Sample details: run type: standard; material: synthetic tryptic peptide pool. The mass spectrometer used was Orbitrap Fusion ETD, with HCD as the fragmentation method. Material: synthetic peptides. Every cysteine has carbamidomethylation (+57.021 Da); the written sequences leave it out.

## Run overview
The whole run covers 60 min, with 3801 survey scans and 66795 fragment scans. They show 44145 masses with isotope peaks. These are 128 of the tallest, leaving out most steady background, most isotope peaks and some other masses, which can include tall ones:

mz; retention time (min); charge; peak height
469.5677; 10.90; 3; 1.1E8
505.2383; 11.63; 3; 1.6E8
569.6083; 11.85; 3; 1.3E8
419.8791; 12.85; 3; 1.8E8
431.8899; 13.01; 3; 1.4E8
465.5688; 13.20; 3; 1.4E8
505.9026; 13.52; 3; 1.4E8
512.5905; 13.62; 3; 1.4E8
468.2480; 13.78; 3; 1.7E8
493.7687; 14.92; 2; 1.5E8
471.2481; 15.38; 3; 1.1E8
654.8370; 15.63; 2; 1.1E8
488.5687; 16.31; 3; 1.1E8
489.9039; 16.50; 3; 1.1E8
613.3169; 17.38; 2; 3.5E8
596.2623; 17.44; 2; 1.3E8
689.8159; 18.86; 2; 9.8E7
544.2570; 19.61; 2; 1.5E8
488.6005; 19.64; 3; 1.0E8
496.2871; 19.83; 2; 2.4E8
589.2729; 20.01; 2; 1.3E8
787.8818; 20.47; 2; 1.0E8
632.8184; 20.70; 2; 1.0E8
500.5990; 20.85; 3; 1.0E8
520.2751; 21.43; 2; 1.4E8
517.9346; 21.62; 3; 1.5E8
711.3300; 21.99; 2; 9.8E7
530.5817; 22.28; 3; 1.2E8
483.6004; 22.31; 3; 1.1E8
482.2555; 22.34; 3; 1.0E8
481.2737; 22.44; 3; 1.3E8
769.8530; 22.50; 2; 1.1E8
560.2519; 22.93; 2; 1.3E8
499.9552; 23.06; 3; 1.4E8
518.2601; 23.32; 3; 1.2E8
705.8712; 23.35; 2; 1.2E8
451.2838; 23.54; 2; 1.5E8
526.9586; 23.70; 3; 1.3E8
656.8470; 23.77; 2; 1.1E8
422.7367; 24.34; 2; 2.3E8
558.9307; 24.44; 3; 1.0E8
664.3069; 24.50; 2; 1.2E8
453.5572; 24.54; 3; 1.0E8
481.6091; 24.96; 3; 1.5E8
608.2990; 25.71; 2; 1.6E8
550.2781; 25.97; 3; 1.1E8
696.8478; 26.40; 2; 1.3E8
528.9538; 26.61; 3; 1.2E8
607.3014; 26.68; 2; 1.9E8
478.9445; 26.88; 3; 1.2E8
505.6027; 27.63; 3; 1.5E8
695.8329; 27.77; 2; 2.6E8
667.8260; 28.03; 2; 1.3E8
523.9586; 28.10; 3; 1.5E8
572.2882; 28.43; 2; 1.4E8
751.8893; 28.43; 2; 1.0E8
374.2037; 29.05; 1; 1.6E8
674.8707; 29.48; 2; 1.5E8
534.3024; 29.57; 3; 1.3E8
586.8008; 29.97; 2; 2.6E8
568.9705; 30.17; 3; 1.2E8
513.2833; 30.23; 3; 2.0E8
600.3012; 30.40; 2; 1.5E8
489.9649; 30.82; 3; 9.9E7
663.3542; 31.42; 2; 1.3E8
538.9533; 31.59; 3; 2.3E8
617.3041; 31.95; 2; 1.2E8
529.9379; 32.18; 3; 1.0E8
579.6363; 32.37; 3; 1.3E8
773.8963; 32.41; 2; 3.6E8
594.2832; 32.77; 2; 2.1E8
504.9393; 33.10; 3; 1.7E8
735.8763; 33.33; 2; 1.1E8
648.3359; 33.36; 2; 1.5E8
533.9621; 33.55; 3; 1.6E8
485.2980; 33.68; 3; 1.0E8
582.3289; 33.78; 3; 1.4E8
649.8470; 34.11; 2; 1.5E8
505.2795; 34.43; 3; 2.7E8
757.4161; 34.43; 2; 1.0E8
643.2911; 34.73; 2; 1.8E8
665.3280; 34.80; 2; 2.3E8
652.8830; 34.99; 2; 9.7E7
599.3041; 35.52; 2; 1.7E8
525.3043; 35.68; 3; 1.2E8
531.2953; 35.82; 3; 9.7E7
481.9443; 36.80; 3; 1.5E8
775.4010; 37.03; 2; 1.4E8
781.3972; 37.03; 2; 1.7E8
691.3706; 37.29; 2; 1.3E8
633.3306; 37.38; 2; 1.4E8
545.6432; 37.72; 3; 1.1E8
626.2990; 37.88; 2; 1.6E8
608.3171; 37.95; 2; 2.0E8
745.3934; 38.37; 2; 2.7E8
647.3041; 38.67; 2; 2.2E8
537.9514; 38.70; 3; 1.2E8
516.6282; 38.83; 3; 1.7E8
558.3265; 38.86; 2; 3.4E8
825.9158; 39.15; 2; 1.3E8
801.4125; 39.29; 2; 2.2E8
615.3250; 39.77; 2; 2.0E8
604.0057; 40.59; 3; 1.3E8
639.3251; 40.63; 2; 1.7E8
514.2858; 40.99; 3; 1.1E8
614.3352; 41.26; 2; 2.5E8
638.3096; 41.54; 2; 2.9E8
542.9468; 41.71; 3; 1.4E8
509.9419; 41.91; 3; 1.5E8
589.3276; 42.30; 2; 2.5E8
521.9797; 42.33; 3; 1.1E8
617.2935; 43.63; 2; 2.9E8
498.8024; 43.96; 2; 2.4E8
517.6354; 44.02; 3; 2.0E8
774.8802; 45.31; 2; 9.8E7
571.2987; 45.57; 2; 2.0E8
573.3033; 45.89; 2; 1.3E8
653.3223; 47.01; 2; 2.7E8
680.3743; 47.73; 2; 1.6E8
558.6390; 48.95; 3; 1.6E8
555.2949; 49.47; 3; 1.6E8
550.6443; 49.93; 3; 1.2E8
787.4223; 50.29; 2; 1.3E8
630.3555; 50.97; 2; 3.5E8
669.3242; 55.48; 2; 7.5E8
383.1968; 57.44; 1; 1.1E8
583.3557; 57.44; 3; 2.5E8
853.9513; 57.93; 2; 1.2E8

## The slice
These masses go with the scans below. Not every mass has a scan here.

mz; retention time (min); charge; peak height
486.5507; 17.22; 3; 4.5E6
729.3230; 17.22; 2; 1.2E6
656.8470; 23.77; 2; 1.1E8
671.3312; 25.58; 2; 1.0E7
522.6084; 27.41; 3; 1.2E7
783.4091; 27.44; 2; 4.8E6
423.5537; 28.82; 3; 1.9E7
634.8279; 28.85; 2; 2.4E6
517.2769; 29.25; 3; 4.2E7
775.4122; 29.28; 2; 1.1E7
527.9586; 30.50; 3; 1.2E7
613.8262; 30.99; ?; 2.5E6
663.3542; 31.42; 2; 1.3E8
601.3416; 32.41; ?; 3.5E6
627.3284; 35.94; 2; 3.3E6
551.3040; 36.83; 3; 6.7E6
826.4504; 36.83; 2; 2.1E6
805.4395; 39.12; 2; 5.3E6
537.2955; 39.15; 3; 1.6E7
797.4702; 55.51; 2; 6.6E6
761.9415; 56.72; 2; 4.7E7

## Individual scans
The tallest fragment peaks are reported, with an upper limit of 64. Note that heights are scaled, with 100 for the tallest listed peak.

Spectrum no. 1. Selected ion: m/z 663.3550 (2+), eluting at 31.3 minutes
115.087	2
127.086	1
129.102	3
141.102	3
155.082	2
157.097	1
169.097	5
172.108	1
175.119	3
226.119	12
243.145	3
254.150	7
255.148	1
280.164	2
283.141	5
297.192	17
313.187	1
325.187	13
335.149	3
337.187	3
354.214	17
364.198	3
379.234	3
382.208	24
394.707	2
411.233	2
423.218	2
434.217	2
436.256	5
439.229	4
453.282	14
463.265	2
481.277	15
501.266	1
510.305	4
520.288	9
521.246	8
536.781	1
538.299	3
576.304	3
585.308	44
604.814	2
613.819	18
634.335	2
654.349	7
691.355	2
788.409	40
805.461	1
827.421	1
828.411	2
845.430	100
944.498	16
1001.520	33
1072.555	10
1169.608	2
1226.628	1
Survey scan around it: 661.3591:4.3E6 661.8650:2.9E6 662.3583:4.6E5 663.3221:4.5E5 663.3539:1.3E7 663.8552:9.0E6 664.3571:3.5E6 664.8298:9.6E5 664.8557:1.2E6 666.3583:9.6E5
What each peak is:
ion	m/z
y1	175.119
y2	335.149
y3	434.217
y4	521.246
y5	634.335
y6	691.355
y7	788.409
y7++	394.707
y8	845.430
y8++	423.218
y9	944.498
y10	1001.520
y10++	501.266
y11	1072.555
y11++	536.781
y12	1169.608
y12++	585.308
y13	1226.628
y13++	613.819
b2	157.097
b3	254.150
b4	325.187
b5	382.208
b6	481.277
b7	538.299
b10	805.461
y8-H2O	827.421
y12-H2O++	576.304
y13-H2O++	604.814
b5-H2O	364.198
b6-H2O	463.265
b7-H2O	520.288
a2	129.102
a4	297.192
a5	354.214
a6	453.282
a7	510.305
p-H2O++	654.349
int(GP-CO)	127.086
int(PA-CO)	141.102
int(GP)	155.082
int(PA)	169.097
int(GPA)	226.119
int(GPAG)	283.141
b3 iso1	255.148
Best candidate: VGPAGVGPGLSVCR - 0.99

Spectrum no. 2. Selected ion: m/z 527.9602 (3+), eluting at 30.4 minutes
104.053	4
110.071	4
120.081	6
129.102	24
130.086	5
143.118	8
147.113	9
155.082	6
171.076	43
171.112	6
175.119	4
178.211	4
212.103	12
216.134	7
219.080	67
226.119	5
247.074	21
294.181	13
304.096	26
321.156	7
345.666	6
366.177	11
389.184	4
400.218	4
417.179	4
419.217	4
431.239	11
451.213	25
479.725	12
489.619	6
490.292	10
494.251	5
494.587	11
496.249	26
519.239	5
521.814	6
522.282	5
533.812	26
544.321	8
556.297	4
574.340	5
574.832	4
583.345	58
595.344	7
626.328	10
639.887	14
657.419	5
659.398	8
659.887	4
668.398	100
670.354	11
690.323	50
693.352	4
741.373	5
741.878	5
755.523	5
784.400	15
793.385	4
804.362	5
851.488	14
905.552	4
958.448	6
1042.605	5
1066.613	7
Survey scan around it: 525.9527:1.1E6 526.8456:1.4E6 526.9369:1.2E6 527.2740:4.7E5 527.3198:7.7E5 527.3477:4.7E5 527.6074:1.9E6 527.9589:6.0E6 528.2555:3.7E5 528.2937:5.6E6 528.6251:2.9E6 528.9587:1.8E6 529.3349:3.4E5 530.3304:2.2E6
What each peak is:
ion	m/z
y1	147.113
y2	294.181
y3	431.239
y4	544.321
y7	851.488
y8++	490.292
y9	1066.613
y9++	533.812
y10++	583.345
y11++	639.887
y12++	668.398
y13+++	489.619
b2	247.074
b3	304.096
b4	417.179
y1-H2O	129.102
y1-NH3	130.086
y10-H2O++	574.340
y10-NH3++	574.832
y12-H2O++	659.398
y12-NH3++	659.887
a2	219.080
a4	389.184
p-NH3+++	522.282
int(GI-CO)	143.118
int(GI)	171.112
int(SK)	216.134
imm. M	104.053
imm. H	110.071
imm. F	120.081
Best candidate: DMGIVSKGHIIHFK - 0.99

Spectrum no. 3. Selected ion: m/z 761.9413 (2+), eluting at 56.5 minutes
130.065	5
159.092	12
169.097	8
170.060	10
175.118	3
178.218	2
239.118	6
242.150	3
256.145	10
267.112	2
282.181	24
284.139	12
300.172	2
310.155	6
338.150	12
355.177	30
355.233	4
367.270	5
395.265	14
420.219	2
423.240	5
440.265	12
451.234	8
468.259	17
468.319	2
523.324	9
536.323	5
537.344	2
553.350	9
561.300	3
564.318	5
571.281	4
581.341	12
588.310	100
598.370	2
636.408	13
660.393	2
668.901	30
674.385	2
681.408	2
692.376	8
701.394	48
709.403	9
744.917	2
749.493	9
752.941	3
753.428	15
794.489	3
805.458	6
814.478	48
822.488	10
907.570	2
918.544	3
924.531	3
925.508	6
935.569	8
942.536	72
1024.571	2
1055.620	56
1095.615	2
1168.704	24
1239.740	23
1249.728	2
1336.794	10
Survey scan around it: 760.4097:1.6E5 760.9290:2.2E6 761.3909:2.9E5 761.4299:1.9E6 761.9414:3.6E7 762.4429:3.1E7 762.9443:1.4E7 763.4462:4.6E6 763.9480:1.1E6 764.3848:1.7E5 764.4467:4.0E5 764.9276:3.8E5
What each peak is:
ion	m/z
y1	175.118
y4	420.219
y6	588.310
y7	701.394
y8	814.478
y9	942.536
y10	1055.620
y11	1168.704
y12	1239.740
y13	1336.794
y13++	668.901
b2	284.139
b3	355.177
b4	468.259
b5	581.341
b6	709.403
b7	822.488
b8	935.569
y6-NH3	571.281
y9-H2O	924.531
y9-NH3	925.508
y13-NH3++	660.393
b6-NH3	692.376
b7-NH3	805.458
b8-NH3	918.544
a2	256.145
a4	440.265
a5	553.350
a6	681.408
a7	794.489
a8	907.570
p-H2O++	752.941
p-NH3++	753.428
int(PA)	169.097
int(LQ)	242.150
int(PAL)	282.181
int(LLQ)	355.233
int(PALL)	395.265
int(LLQL)	468.319
int(PALLQ)	523.324
int(PALLQL)	636.408
imm. W	159.092
Best candidate: WPALLQLIPASGTR - 0.99

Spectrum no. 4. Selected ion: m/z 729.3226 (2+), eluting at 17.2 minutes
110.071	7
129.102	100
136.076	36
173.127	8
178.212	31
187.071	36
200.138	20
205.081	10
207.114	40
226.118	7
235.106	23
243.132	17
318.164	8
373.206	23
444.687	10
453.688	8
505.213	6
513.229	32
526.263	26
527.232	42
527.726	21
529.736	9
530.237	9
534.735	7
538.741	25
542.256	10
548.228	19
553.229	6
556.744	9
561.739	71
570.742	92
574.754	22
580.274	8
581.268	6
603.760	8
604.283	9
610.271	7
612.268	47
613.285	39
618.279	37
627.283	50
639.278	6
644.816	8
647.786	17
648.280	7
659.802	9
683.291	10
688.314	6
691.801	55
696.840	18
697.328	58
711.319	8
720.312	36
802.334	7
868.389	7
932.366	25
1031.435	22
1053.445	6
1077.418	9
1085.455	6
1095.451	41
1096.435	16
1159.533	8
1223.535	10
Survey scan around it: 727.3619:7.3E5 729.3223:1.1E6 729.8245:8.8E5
What each peak is:
ion	m/z
y2	205.081
y3	318.164
y5	542.256
y8	932.366
y9	1095.451
y9++	548.228
y10	1223.535
y10++	612.268
y11++	647.786
b2	235.106
b4	526.263
b6	802.334
b8	1053.445
b8++	527.232
b9++	570.742
b10++	627.283
b11++	691.801
y2-H2O	187.071
y6-NH3	639.278
y9-CH4SO	1031.435
y9-H2O	1077.418
y10-CH4SO	1159.533
y10-CH4SO++	580.274
y10-NH3++	603.760
b9-H2O++	561.739
b10-H2O++	618.279
b11-NH3++	683.291
a2	207.114
p-CH4SO++	697.328
p-H2O++	720.312
int(AK)	200.138
int(IE)	243.132
imm. H	110.071
imm. Y	136.076
b8++ iso1	527.726
y11++ iso1	648.280
Best candidate: YAKYM(ox)ENHSIEG - 0.99

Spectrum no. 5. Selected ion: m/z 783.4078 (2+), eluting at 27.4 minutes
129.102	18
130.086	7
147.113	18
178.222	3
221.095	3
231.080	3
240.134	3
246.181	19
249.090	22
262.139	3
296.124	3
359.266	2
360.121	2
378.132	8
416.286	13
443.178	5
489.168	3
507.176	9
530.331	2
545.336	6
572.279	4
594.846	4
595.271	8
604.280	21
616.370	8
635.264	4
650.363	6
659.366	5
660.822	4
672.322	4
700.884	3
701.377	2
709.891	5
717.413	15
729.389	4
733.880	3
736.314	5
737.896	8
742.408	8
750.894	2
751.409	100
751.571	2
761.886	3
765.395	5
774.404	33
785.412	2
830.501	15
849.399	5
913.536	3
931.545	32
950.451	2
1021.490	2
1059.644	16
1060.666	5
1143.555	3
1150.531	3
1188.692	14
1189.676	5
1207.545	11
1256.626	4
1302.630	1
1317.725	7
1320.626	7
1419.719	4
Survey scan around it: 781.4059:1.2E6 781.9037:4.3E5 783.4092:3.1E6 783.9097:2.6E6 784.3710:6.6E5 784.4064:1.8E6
What each peak is:
ion	m/z
y1	147.113
y2	246.181
y3	359.266
y4	416.286
y5	545.336
y6	616.370
y7	717.413
y8	830.501
y9	931.545
y10	1059.644
y11	1188.692
y11++	594.846
y12	1317.725
y12++	659.366
y13++	709.891
b2	249.090
b3	378.132
b4	507.176
b5	635.264
b6	736.314
b7	849.399
b8	950.451
b9	1021.490
b10	1150.531
b11	1207.545
b11++	604.280
b12	1320.626
b12++	660.822
b13	1419.719
y1-H2O	129.102
y1-NH3	130.086
y9-H2O	913.536
y12-H2O++	650.363
y13-H2O++	700.884
b2-H2O	231.080
b3-H2O	360.121
b4-CH4SO	443.178
b4-H2O	489.168
b6-CH4SO	672.322
b7-CH4SO	785.412
b11-CH4SO	1143.555
b11-H2O++	595.271
b12-CH4SO	1256.626
b12-H2O	1302.630
a2	221.095
p-CH4SO++	751.409
p-H2O++	774.404
y13-H2O++ iso1	701.377
y11 iso1	1189.676
Best candidate: M(ox)TEEKTLTAEGLVK - 0.99

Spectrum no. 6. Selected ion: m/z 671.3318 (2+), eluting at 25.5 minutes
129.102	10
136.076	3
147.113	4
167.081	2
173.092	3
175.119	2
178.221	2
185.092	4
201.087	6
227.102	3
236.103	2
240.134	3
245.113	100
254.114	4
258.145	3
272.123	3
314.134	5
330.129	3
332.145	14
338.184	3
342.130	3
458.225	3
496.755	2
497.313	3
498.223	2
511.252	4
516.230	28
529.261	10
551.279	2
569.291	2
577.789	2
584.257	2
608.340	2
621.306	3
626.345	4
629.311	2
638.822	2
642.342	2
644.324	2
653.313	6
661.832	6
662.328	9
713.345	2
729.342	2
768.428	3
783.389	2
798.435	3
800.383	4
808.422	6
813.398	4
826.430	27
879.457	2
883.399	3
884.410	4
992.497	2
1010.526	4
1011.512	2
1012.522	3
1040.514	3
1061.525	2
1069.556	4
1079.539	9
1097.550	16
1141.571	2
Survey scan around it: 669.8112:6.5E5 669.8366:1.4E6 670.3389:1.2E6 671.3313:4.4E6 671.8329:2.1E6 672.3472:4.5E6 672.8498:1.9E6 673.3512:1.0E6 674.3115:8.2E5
What each peak is:
ion	m/z
y2	245.113
y3	332.145
y5	516.230
y6	629.311
y8	813.398
y10	1012.522
y11	1141.571
b2	201.087
b3	330.129
b4	458.225
b5	529.261
b7	713.345
b8	826.430
b11	1097.550
y2-H2O	227.102
y3-H2O	314.134
y5-H2O	498.223
b5-H2O	511.252
b8-H2O	808.422
b10-H2O	992.497
b10-H2O++	496.755
b11-H2O	1079.539
a2	173.092
a8	798.435
a11	1069.556
p-H2O++	662.328
int(PS-H2O)	167.081
int(PS)	185.092
int(EK-H2O)	240.134
int(PSS-H2O)	254.114
int(EK)	258.145
int(PSS)	272.123
int(PSLPSS)	569.291
Best candidate: AEEKAPSLPSSPE - 0.99

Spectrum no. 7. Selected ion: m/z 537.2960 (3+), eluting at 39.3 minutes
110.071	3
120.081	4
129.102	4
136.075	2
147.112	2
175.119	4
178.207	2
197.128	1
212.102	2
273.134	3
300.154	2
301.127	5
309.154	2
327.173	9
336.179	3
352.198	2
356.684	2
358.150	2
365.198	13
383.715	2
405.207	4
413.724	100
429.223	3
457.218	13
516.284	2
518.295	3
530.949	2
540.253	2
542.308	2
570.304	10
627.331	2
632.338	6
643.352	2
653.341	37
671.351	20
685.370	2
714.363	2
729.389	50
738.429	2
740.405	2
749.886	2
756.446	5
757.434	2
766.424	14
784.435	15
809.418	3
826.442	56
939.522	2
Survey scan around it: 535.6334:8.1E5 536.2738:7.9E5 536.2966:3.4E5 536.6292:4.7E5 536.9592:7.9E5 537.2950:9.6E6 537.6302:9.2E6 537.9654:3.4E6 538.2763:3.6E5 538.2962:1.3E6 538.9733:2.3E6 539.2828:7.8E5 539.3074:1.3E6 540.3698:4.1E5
What each peak is:
ion	m/z
y1	175.119
y3	405.207
y4	518.295
y5	632.338
y6	729.389
y6++	365.198
y7	826.442
y7++	413.724
y8	939.522
b2	301.127
b3	358.150
b4	457.218
b5	570.304
b6	671.351
b6++	336.179
b7	784.435
y6-NH3++	356.684
y7-NH3	809.418
b6-H2O	653.341
b6-H2O++	327.173
b7-H2O	766.424
b7-H2O++	383.715
a2	273.134
a4	429.223
a5	542.308
a6	643.352
a7	756.446
int(PN)	212.102
int(PPN)	309.154
imm. H	110.071
imm. Y	136.075
Best candidate: HYGVITLPPNLTER - 0.99

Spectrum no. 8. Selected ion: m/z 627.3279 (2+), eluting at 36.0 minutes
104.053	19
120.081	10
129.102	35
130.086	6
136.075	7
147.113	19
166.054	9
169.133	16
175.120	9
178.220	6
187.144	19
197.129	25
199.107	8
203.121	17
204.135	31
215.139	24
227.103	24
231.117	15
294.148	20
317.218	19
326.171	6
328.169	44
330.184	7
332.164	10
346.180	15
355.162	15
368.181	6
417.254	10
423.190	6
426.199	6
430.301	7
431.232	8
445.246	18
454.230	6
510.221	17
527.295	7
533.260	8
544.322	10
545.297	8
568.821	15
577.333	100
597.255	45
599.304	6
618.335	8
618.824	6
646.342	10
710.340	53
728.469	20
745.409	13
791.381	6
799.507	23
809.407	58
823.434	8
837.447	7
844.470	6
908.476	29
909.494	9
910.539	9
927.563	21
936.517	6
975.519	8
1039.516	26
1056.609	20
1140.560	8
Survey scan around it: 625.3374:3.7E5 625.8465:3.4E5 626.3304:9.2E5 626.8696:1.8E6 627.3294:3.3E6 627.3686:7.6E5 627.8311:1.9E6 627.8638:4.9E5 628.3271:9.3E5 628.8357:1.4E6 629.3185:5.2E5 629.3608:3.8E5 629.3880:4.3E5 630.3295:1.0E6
What each peak is:
ion	m/z
y1	166.054
y2	294.148
y3	423.190
y4	510.221
y5	597.255
y6	710.340
y7	809.407
y8	908.476
y9	1039.516
y10	1140.560
b2	215.139
b3	346.180
b4	445.246
b5	544.322
y5-CH4SO	533.260
y6-CH4SO	646.342
y7-CH4SO	745.409
y8-CH4SO	844.470
y9-CH4SO	975.519
b2-H2O	197.129
b3-H2O	328.169
a2	187.144
a4	417.254
int(MV-CO)	203.121
int(MV)	231.117
int(MVV)	330.184
int(TMV)	332.164
int(TMVV)	431.232
imm. M	104.053
y8 iso1	909.494
Best candidate: LTMVVLSSEKM(ox) - 0.99

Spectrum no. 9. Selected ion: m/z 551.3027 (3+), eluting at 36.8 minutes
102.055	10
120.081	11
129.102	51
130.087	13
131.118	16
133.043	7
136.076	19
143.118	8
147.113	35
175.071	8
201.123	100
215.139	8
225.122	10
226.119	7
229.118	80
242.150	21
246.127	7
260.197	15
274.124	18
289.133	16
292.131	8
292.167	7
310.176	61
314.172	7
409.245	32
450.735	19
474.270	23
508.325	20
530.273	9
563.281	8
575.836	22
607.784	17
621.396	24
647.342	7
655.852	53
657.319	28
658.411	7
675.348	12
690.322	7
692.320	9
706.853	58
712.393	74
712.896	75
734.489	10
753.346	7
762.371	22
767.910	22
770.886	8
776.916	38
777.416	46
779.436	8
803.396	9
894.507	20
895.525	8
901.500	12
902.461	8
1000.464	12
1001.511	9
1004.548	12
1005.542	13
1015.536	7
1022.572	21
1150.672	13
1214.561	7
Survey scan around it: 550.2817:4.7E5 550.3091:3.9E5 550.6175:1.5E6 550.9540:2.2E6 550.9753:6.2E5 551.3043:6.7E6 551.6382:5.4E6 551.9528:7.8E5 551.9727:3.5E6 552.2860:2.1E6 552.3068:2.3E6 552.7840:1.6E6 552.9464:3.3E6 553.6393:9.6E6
What each peak is:
ion	m/z
y1	147.113
y2	310.176
y3	409.245
y5	621.396
y6	734.489
y7	894.507
y8	1022.572
y9	1150.672
y9++	575.836
y10++	655.852
y11++	712.393
y12++	776.916
b2	229.118
y1-H2O	129.102
y1-NH3	130.087
y2-H2O	292.167
y8-NH3	1005.542
y10-NH3++	647.342
y12-H2O++	767.910
a2	201.123
int(LC-CO)	246.127
int(LC)	274.124
int(CK)	289.133
int(LCKQ)	530.273
imm. E	102.055
imm. C(cam)	133.043
imm. Y	136.076
y11++ iso1	712.896
y12++ iso1	777.416
y7 iso1	895.525
Best candidate: VELCKQCLLVVYK - 0.99

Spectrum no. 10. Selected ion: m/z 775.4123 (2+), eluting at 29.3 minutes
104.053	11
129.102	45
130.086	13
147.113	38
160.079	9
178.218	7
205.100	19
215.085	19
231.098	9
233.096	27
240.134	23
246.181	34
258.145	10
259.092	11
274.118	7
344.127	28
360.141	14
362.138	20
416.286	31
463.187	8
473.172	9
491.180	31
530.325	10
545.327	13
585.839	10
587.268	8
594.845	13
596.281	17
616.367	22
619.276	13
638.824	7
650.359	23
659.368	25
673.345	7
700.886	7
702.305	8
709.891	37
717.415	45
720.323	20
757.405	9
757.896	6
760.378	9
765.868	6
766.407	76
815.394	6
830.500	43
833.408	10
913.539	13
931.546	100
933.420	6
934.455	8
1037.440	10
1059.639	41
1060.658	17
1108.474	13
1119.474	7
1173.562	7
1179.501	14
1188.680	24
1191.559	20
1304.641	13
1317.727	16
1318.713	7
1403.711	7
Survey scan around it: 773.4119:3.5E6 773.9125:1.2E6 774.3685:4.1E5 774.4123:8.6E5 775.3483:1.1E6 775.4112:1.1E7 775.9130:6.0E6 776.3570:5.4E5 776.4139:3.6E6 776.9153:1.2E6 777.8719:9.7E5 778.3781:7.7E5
Against scan 5, this peptide measures about 15.99 Da lighter. Shared peaks include that scan's y8, y9, y10, y11, y11++, y12, y12++ and y13++. Shifted by that mass: that scan's b2 to 233.096, b3 to 362.138, b4 to 491.180, b5 to 619.276, b6 to 720.323.
What each peak is:
ion	m/z
y1	147.113
y2	246.181
y4	416.286
y5	545.327
y6	616.367
y7	717.415
y8	830.500
y9	931.546
y10	1059.639
y10++	530.325
y11	1188.680
y11++	594.845
y12	1317.727
y12++	659.368
y13++	709.891
b2	233.096
b3	362.138
b4	491.180
b5	619.276
b6	720.323
b7	833.408
b8	934.455
b11	1191.559
b11++	596.281
b12	1304.641
b13	1403.711
y1-H2O	129.102
y1-NH3	130.086
y9-H2O	913.539
y11-H2O++	585.839
y12-H2O++	650.359
y13-H2O++	700.886
b2-H2O	215.085
b3-H2O	344.127
b4-H2O	473.172
b7-H2O	815.394
a2	205.100
a4	463.187
p-H2O++	766.407
int(TE)	231.098
int(EK-H2O)	240.134
int(EK)	258.145
int(EE)	259.092
int(TEE)	360.141
imm. M	104.053
y10 iso1	1060.658
y12 iso1	1318.713
Best candidate: MTEEKTLTAEGLVK - 0.99

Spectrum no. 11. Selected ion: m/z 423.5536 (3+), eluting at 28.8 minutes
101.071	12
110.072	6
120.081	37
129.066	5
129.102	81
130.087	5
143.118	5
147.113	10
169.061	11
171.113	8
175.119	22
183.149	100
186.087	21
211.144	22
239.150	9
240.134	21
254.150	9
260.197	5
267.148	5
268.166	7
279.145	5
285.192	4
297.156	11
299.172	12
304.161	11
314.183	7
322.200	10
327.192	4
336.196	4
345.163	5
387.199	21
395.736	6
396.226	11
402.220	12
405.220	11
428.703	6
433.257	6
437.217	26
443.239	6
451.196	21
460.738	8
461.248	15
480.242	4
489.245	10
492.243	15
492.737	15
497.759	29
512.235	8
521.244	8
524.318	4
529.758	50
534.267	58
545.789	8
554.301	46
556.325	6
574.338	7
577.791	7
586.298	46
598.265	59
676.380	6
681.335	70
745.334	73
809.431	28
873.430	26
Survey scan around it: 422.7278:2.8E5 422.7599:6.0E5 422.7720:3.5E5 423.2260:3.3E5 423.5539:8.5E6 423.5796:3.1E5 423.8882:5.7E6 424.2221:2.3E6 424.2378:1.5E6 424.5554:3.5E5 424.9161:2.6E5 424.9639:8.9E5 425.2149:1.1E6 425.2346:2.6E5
What each peak is:
ion	m/z
y1	175.119
y2	304.161
y3	451.196
y4	598.265
y5	745.334
y6	873.430
y6++	437.217
y8++	529.758
y9++	586.298
b2	211.144
b3	268.166
b4	396.226
b5	524.318
b6++	336.196
y3-CH4SO	387.199
y4-CH4SO	534.267
y5-CH4SO	681.335
y6-CH4SO	809.431
y6-CH4SO++	405.220
y6-NH3++	428.703
y7-H2O++	492.243
y7-NH3++	492.737
y8-CH4SO++	497.759
y8-NH3++	521.244
y9-CH4SO++	554.301
y9-NH3++	577.791
b5-NH3++	254.150
b6-H2O++	327.192
a2	183.149
p-CH4SO+++	402.220
int(LG-CO)	143.118
int(LG)	171.113
int(GQ)	186.087
int(LGQ)	299.172
int(GQK)	314.183
int(GQKF)	461.248
imm. Q	101.071
imm. F	120.081
Best candidate: PLGQKFFM(ox)ER - 0.99

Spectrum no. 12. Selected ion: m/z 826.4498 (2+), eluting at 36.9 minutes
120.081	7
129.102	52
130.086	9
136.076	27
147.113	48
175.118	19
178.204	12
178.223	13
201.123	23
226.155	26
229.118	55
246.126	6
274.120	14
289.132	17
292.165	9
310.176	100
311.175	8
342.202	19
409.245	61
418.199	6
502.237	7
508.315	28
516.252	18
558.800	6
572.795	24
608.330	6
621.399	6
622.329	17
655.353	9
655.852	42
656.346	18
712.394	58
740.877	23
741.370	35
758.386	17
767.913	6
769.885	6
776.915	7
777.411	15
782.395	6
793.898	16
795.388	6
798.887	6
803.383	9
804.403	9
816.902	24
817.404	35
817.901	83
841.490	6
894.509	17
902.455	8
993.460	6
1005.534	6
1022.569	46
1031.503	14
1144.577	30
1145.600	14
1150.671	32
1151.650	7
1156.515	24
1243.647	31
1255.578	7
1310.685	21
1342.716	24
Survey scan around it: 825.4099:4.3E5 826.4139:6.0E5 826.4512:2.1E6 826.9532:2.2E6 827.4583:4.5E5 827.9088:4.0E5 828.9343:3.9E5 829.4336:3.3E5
The same neutral mass as scan 9, in a different charge state and at about the same time. The peaks in common include scan 9's y3, y5, y7, y8, y9, y10++, y11++ and y12++.
What each peak is:
ion	m/z
y1	147.113
y2	310.176
y3	409.245
y4	508.315
y5	621.399
y7	894.509
y8	1022.569
y9	1150.671
y10	1310.685
y10++	655.852
y11++	712.394
y12++	776.915
b2	229.118
b3	342.202
b4	502.237
b6	758.386
b8	1031.503
b8++	516.252
b9	1144.577
b9++	572.795
b10	1243.647
b10++	622.329
b11	1342.716
y1-H2O	129.102
y1-NH3	130.086
y2-H2O	292.165
y8-NH3	1005.534
y12-H2O++	767.913
b6-NH3	741.370
a2	201.123
int(LC-CO)	246.126
int(LC)	274.120
int(CK)	289.132
imm. Y	136.076
y2 iso1	311.175
y10++ iso1	656.346
Best candidate: VELCKQCLLVVYK - 0.99

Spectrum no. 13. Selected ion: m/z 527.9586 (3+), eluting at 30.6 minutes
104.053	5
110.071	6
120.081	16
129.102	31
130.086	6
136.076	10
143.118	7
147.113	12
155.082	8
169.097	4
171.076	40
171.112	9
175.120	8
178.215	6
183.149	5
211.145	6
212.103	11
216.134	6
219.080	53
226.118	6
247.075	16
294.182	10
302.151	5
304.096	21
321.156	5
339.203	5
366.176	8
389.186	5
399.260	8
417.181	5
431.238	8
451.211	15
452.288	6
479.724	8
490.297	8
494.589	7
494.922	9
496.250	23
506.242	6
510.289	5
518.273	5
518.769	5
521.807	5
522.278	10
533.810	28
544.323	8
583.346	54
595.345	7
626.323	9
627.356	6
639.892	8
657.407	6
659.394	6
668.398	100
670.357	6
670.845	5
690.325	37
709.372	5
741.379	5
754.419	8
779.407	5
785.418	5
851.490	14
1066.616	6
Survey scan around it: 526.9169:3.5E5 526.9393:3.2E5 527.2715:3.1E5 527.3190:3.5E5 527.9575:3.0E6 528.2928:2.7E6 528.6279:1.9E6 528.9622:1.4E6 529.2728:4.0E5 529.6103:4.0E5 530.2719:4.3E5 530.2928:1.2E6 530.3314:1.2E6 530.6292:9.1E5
Same precursor as scan 2 and at about the same time. Shared peaks include scan 2's y4, y7, y8++, y9, y9++, y10++, y11++ and y12++.
What each peak is:
ion	m/z
y1	147.113
y2	294.182
y3	431.238
y4	544.323
y5	657.407
y7	851.490
y8++	490.297
y9	1066.616
y9++	533.810
y10++	583.346
y11++	639.892
y12++	668.398
b2	247.075
b3	304.096
b4	417.181
y1-H2O	129.102
y1-NH3	130.086
y12-H2O++	659.394
b13-H2O++	709.372
a2	219.080
a4	389.186
p-NH3+++	522.278
int(GI-CO)	143.118
int(GI)	171.112
int(SK)	216.134
int(MGI)	302.151
imm. M	104.053
imm. H	110.071
imm. F	120.081
Best candidate: DMGIVSKGHIIHFK - 0.99

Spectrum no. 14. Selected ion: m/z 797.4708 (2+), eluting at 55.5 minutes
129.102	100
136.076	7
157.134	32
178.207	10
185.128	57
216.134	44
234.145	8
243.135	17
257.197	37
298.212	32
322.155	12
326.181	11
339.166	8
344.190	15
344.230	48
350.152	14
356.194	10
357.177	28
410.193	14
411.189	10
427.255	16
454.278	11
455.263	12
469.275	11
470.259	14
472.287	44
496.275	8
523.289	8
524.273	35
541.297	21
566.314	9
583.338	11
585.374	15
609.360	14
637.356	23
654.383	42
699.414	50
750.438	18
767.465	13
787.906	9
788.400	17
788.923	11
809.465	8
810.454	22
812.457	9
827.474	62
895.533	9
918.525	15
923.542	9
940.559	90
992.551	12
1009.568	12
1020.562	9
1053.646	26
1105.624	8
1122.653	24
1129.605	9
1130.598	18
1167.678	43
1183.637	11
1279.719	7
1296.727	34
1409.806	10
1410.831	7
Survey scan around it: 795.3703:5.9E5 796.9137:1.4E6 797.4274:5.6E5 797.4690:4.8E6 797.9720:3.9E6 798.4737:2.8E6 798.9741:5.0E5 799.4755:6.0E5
What each peak is:
ion	m/z
y4	541.297
y5	654.383
y6	767.465
y8	1009.568
b3	344.190
b7	827.474
b8	940.559
b9	1053.646
y1-H2O	129.102
y4-H2O	523.289
y4-NH3	524.273
y5-NH3	637.356
y6-NH3	750.438
y8-NH3	992.551
y8-H2O++	496.275
b3-H2O	326.181
b7-H2O	809.465
b7-NH3	810.454
b8-NH3	923.542
p-NH3++	788.923
Best candidate: QKSIQIELLKHEK - 0.90

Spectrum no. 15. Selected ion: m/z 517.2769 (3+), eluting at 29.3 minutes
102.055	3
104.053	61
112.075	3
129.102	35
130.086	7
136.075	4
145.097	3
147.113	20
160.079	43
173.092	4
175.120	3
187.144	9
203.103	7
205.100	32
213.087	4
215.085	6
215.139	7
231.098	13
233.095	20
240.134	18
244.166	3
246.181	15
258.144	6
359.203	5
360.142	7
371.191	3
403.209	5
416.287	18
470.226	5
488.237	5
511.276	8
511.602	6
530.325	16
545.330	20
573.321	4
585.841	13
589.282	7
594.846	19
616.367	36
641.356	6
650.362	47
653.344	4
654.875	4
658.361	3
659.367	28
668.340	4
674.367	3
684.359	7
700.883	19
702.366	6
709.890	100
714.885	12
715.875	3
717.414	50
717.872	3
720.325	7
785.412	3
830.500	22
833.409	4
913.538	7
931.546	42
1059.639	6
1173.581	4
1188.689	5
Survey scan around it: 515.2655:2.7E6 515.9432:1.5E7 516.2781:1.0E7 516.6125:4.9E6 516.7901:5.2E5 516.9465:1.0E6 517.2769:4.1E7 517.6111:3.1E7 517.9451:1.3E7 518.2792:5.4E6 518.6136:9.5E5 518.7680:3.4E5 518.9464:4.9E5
Same neutral mass as scan 10, in a different charge state and at about the same time. Shared peaks include scan 10's y8, y9, y10, y10++, y11, y11++, y12++ and y13++.
What each peak is:
ion	m/z
y1	147.113
y2	246.181
y4	416.287
y5	545.330
y6	616.367
y7	717.414
y8	830.500
y9	931.546
y10	1059.639
y10++	530.325
y11	1188.689
y11++	594.846
y12++	659.367
y13++	709.890
b2	233.095
b6	720.325
b7	833.409
y1-H2O	129.102
y1-NH3	130.086
y9-H2O	913.538
y11-H2O++	585.841
y12-H2O++	650.362
y13-H2O++	700.883
b2-H2O	215.085
a2	205.100
p-H2O+++	511.276
p-NH3+++	511.602
int(TA-CO)	145.097
int(TA)	173.092
int(TL-CO)	187.144
int(TE-CO)	203.103
int(TE-H2O)	213.087
int(TL)	215.139
int(TE)	231.098
int(EK-H2O)	240.134
int(EK)	258.144
int(TEE)	360.142
int(AEGL)	371.191
int(TEEK)	488.237
imm. E	102.055
imm. M	104.053
Best candidate: MTEEKTLTAEGLVK - 0.99

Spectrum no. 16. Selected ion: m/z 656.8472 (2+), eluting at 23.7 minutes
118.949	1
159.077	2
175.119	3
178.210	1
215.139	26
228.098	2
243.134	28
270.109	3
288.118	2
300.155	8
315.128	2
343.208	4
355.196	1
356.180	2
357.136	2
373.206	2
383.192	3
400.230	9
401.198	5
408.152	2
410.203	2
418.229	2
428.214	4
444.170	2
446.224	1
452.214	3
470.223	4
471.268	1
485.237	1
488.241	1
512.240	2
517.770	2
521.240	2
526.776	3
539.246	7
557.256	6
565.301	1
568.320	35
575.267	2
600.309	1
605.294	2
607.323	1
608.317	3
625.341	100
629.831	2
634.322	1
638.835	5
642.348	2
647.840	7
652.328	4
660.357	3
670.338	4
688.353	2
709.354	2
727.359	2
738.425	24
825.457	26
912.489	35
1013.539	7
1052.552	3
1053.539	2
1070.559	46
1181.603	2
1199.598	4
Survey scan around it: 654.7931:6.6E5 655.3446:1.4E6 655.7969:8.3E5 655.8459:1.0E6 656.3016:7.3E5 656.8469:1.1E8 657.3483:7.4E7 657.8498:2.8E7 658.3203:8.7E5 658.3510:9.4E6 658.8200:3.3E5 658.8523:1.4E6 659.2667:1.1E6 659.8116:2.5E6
What each peak is:
ion	m/z
y1	175.119
y3	343.208
y4	400.230
y5	471.268
y6	568.320
y7	625.341
y8	738.425
y9	825.457
y10	912.489
y11	1013.539
y12	1070.559
y13	1199.598
y13++	600.309
b2	243.134
b3	300.155
b6	575.267
b7	688.353
y7-NH3	608.317
y12-H2O	1052.552
y12-NH3	1053.539
y12-H2O++	526.776
b4-H2O	383.192
b5-H2O	470.223
b6-H2O	557.256
b7-H2O	670.338
b8-H2O	727.359
a2	215.139
a7	660.357
p-H2O++	647.840
int(GT)	159.077
int(EGT-H2O)	270.109
int(EGT)	288.118
int(SIGP)	355.196
Best candidate: LEGTSSIGPAGPAR - 0.99

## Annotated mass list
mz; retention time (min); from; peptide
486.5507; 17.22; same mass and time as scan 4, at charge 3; YAKYM(ox)ENHSIEG
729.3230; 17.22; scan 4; YAKYM(ox)ENHSIEG
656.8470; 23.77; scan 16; LEGTSSIGPAGPAR
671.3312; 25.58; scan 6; AEEKAPSLPSSPE
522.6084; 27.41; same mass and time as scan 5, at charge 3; M(ox)TEEKTLTAEGLVK
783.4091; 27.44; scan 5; M(ox)TEEKTLTAEGLVK
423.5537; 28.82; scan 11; PLGQKFFM(ox)ER
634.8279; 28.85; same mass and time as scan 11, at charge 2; PLGQKFFM(ox)ER
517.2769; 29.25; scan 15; MTEEKTLTAEGLVK
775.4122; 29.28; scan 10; MTEEKTLTAEGLVK
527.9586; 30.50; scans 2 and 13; DMGIVSKGHIIHFK
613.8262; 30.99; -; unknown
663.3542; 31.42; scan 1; VGPAGVGPGLSVCR
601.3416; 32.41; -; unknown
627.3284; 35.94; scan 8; LTMVVLSSEKM(ox)
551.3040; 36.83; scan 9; VELCKQCLLVVYK
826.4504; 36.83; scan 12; VELCKQCLLVVYK
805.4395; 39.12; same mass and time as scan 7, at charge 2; HYGVITLPPNLTER
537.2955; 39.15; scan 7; HYGVITLPPNLTER
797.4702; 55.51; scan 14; QKSIQIELLKHEK
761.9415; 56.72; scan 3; WPALLQLIPASGTR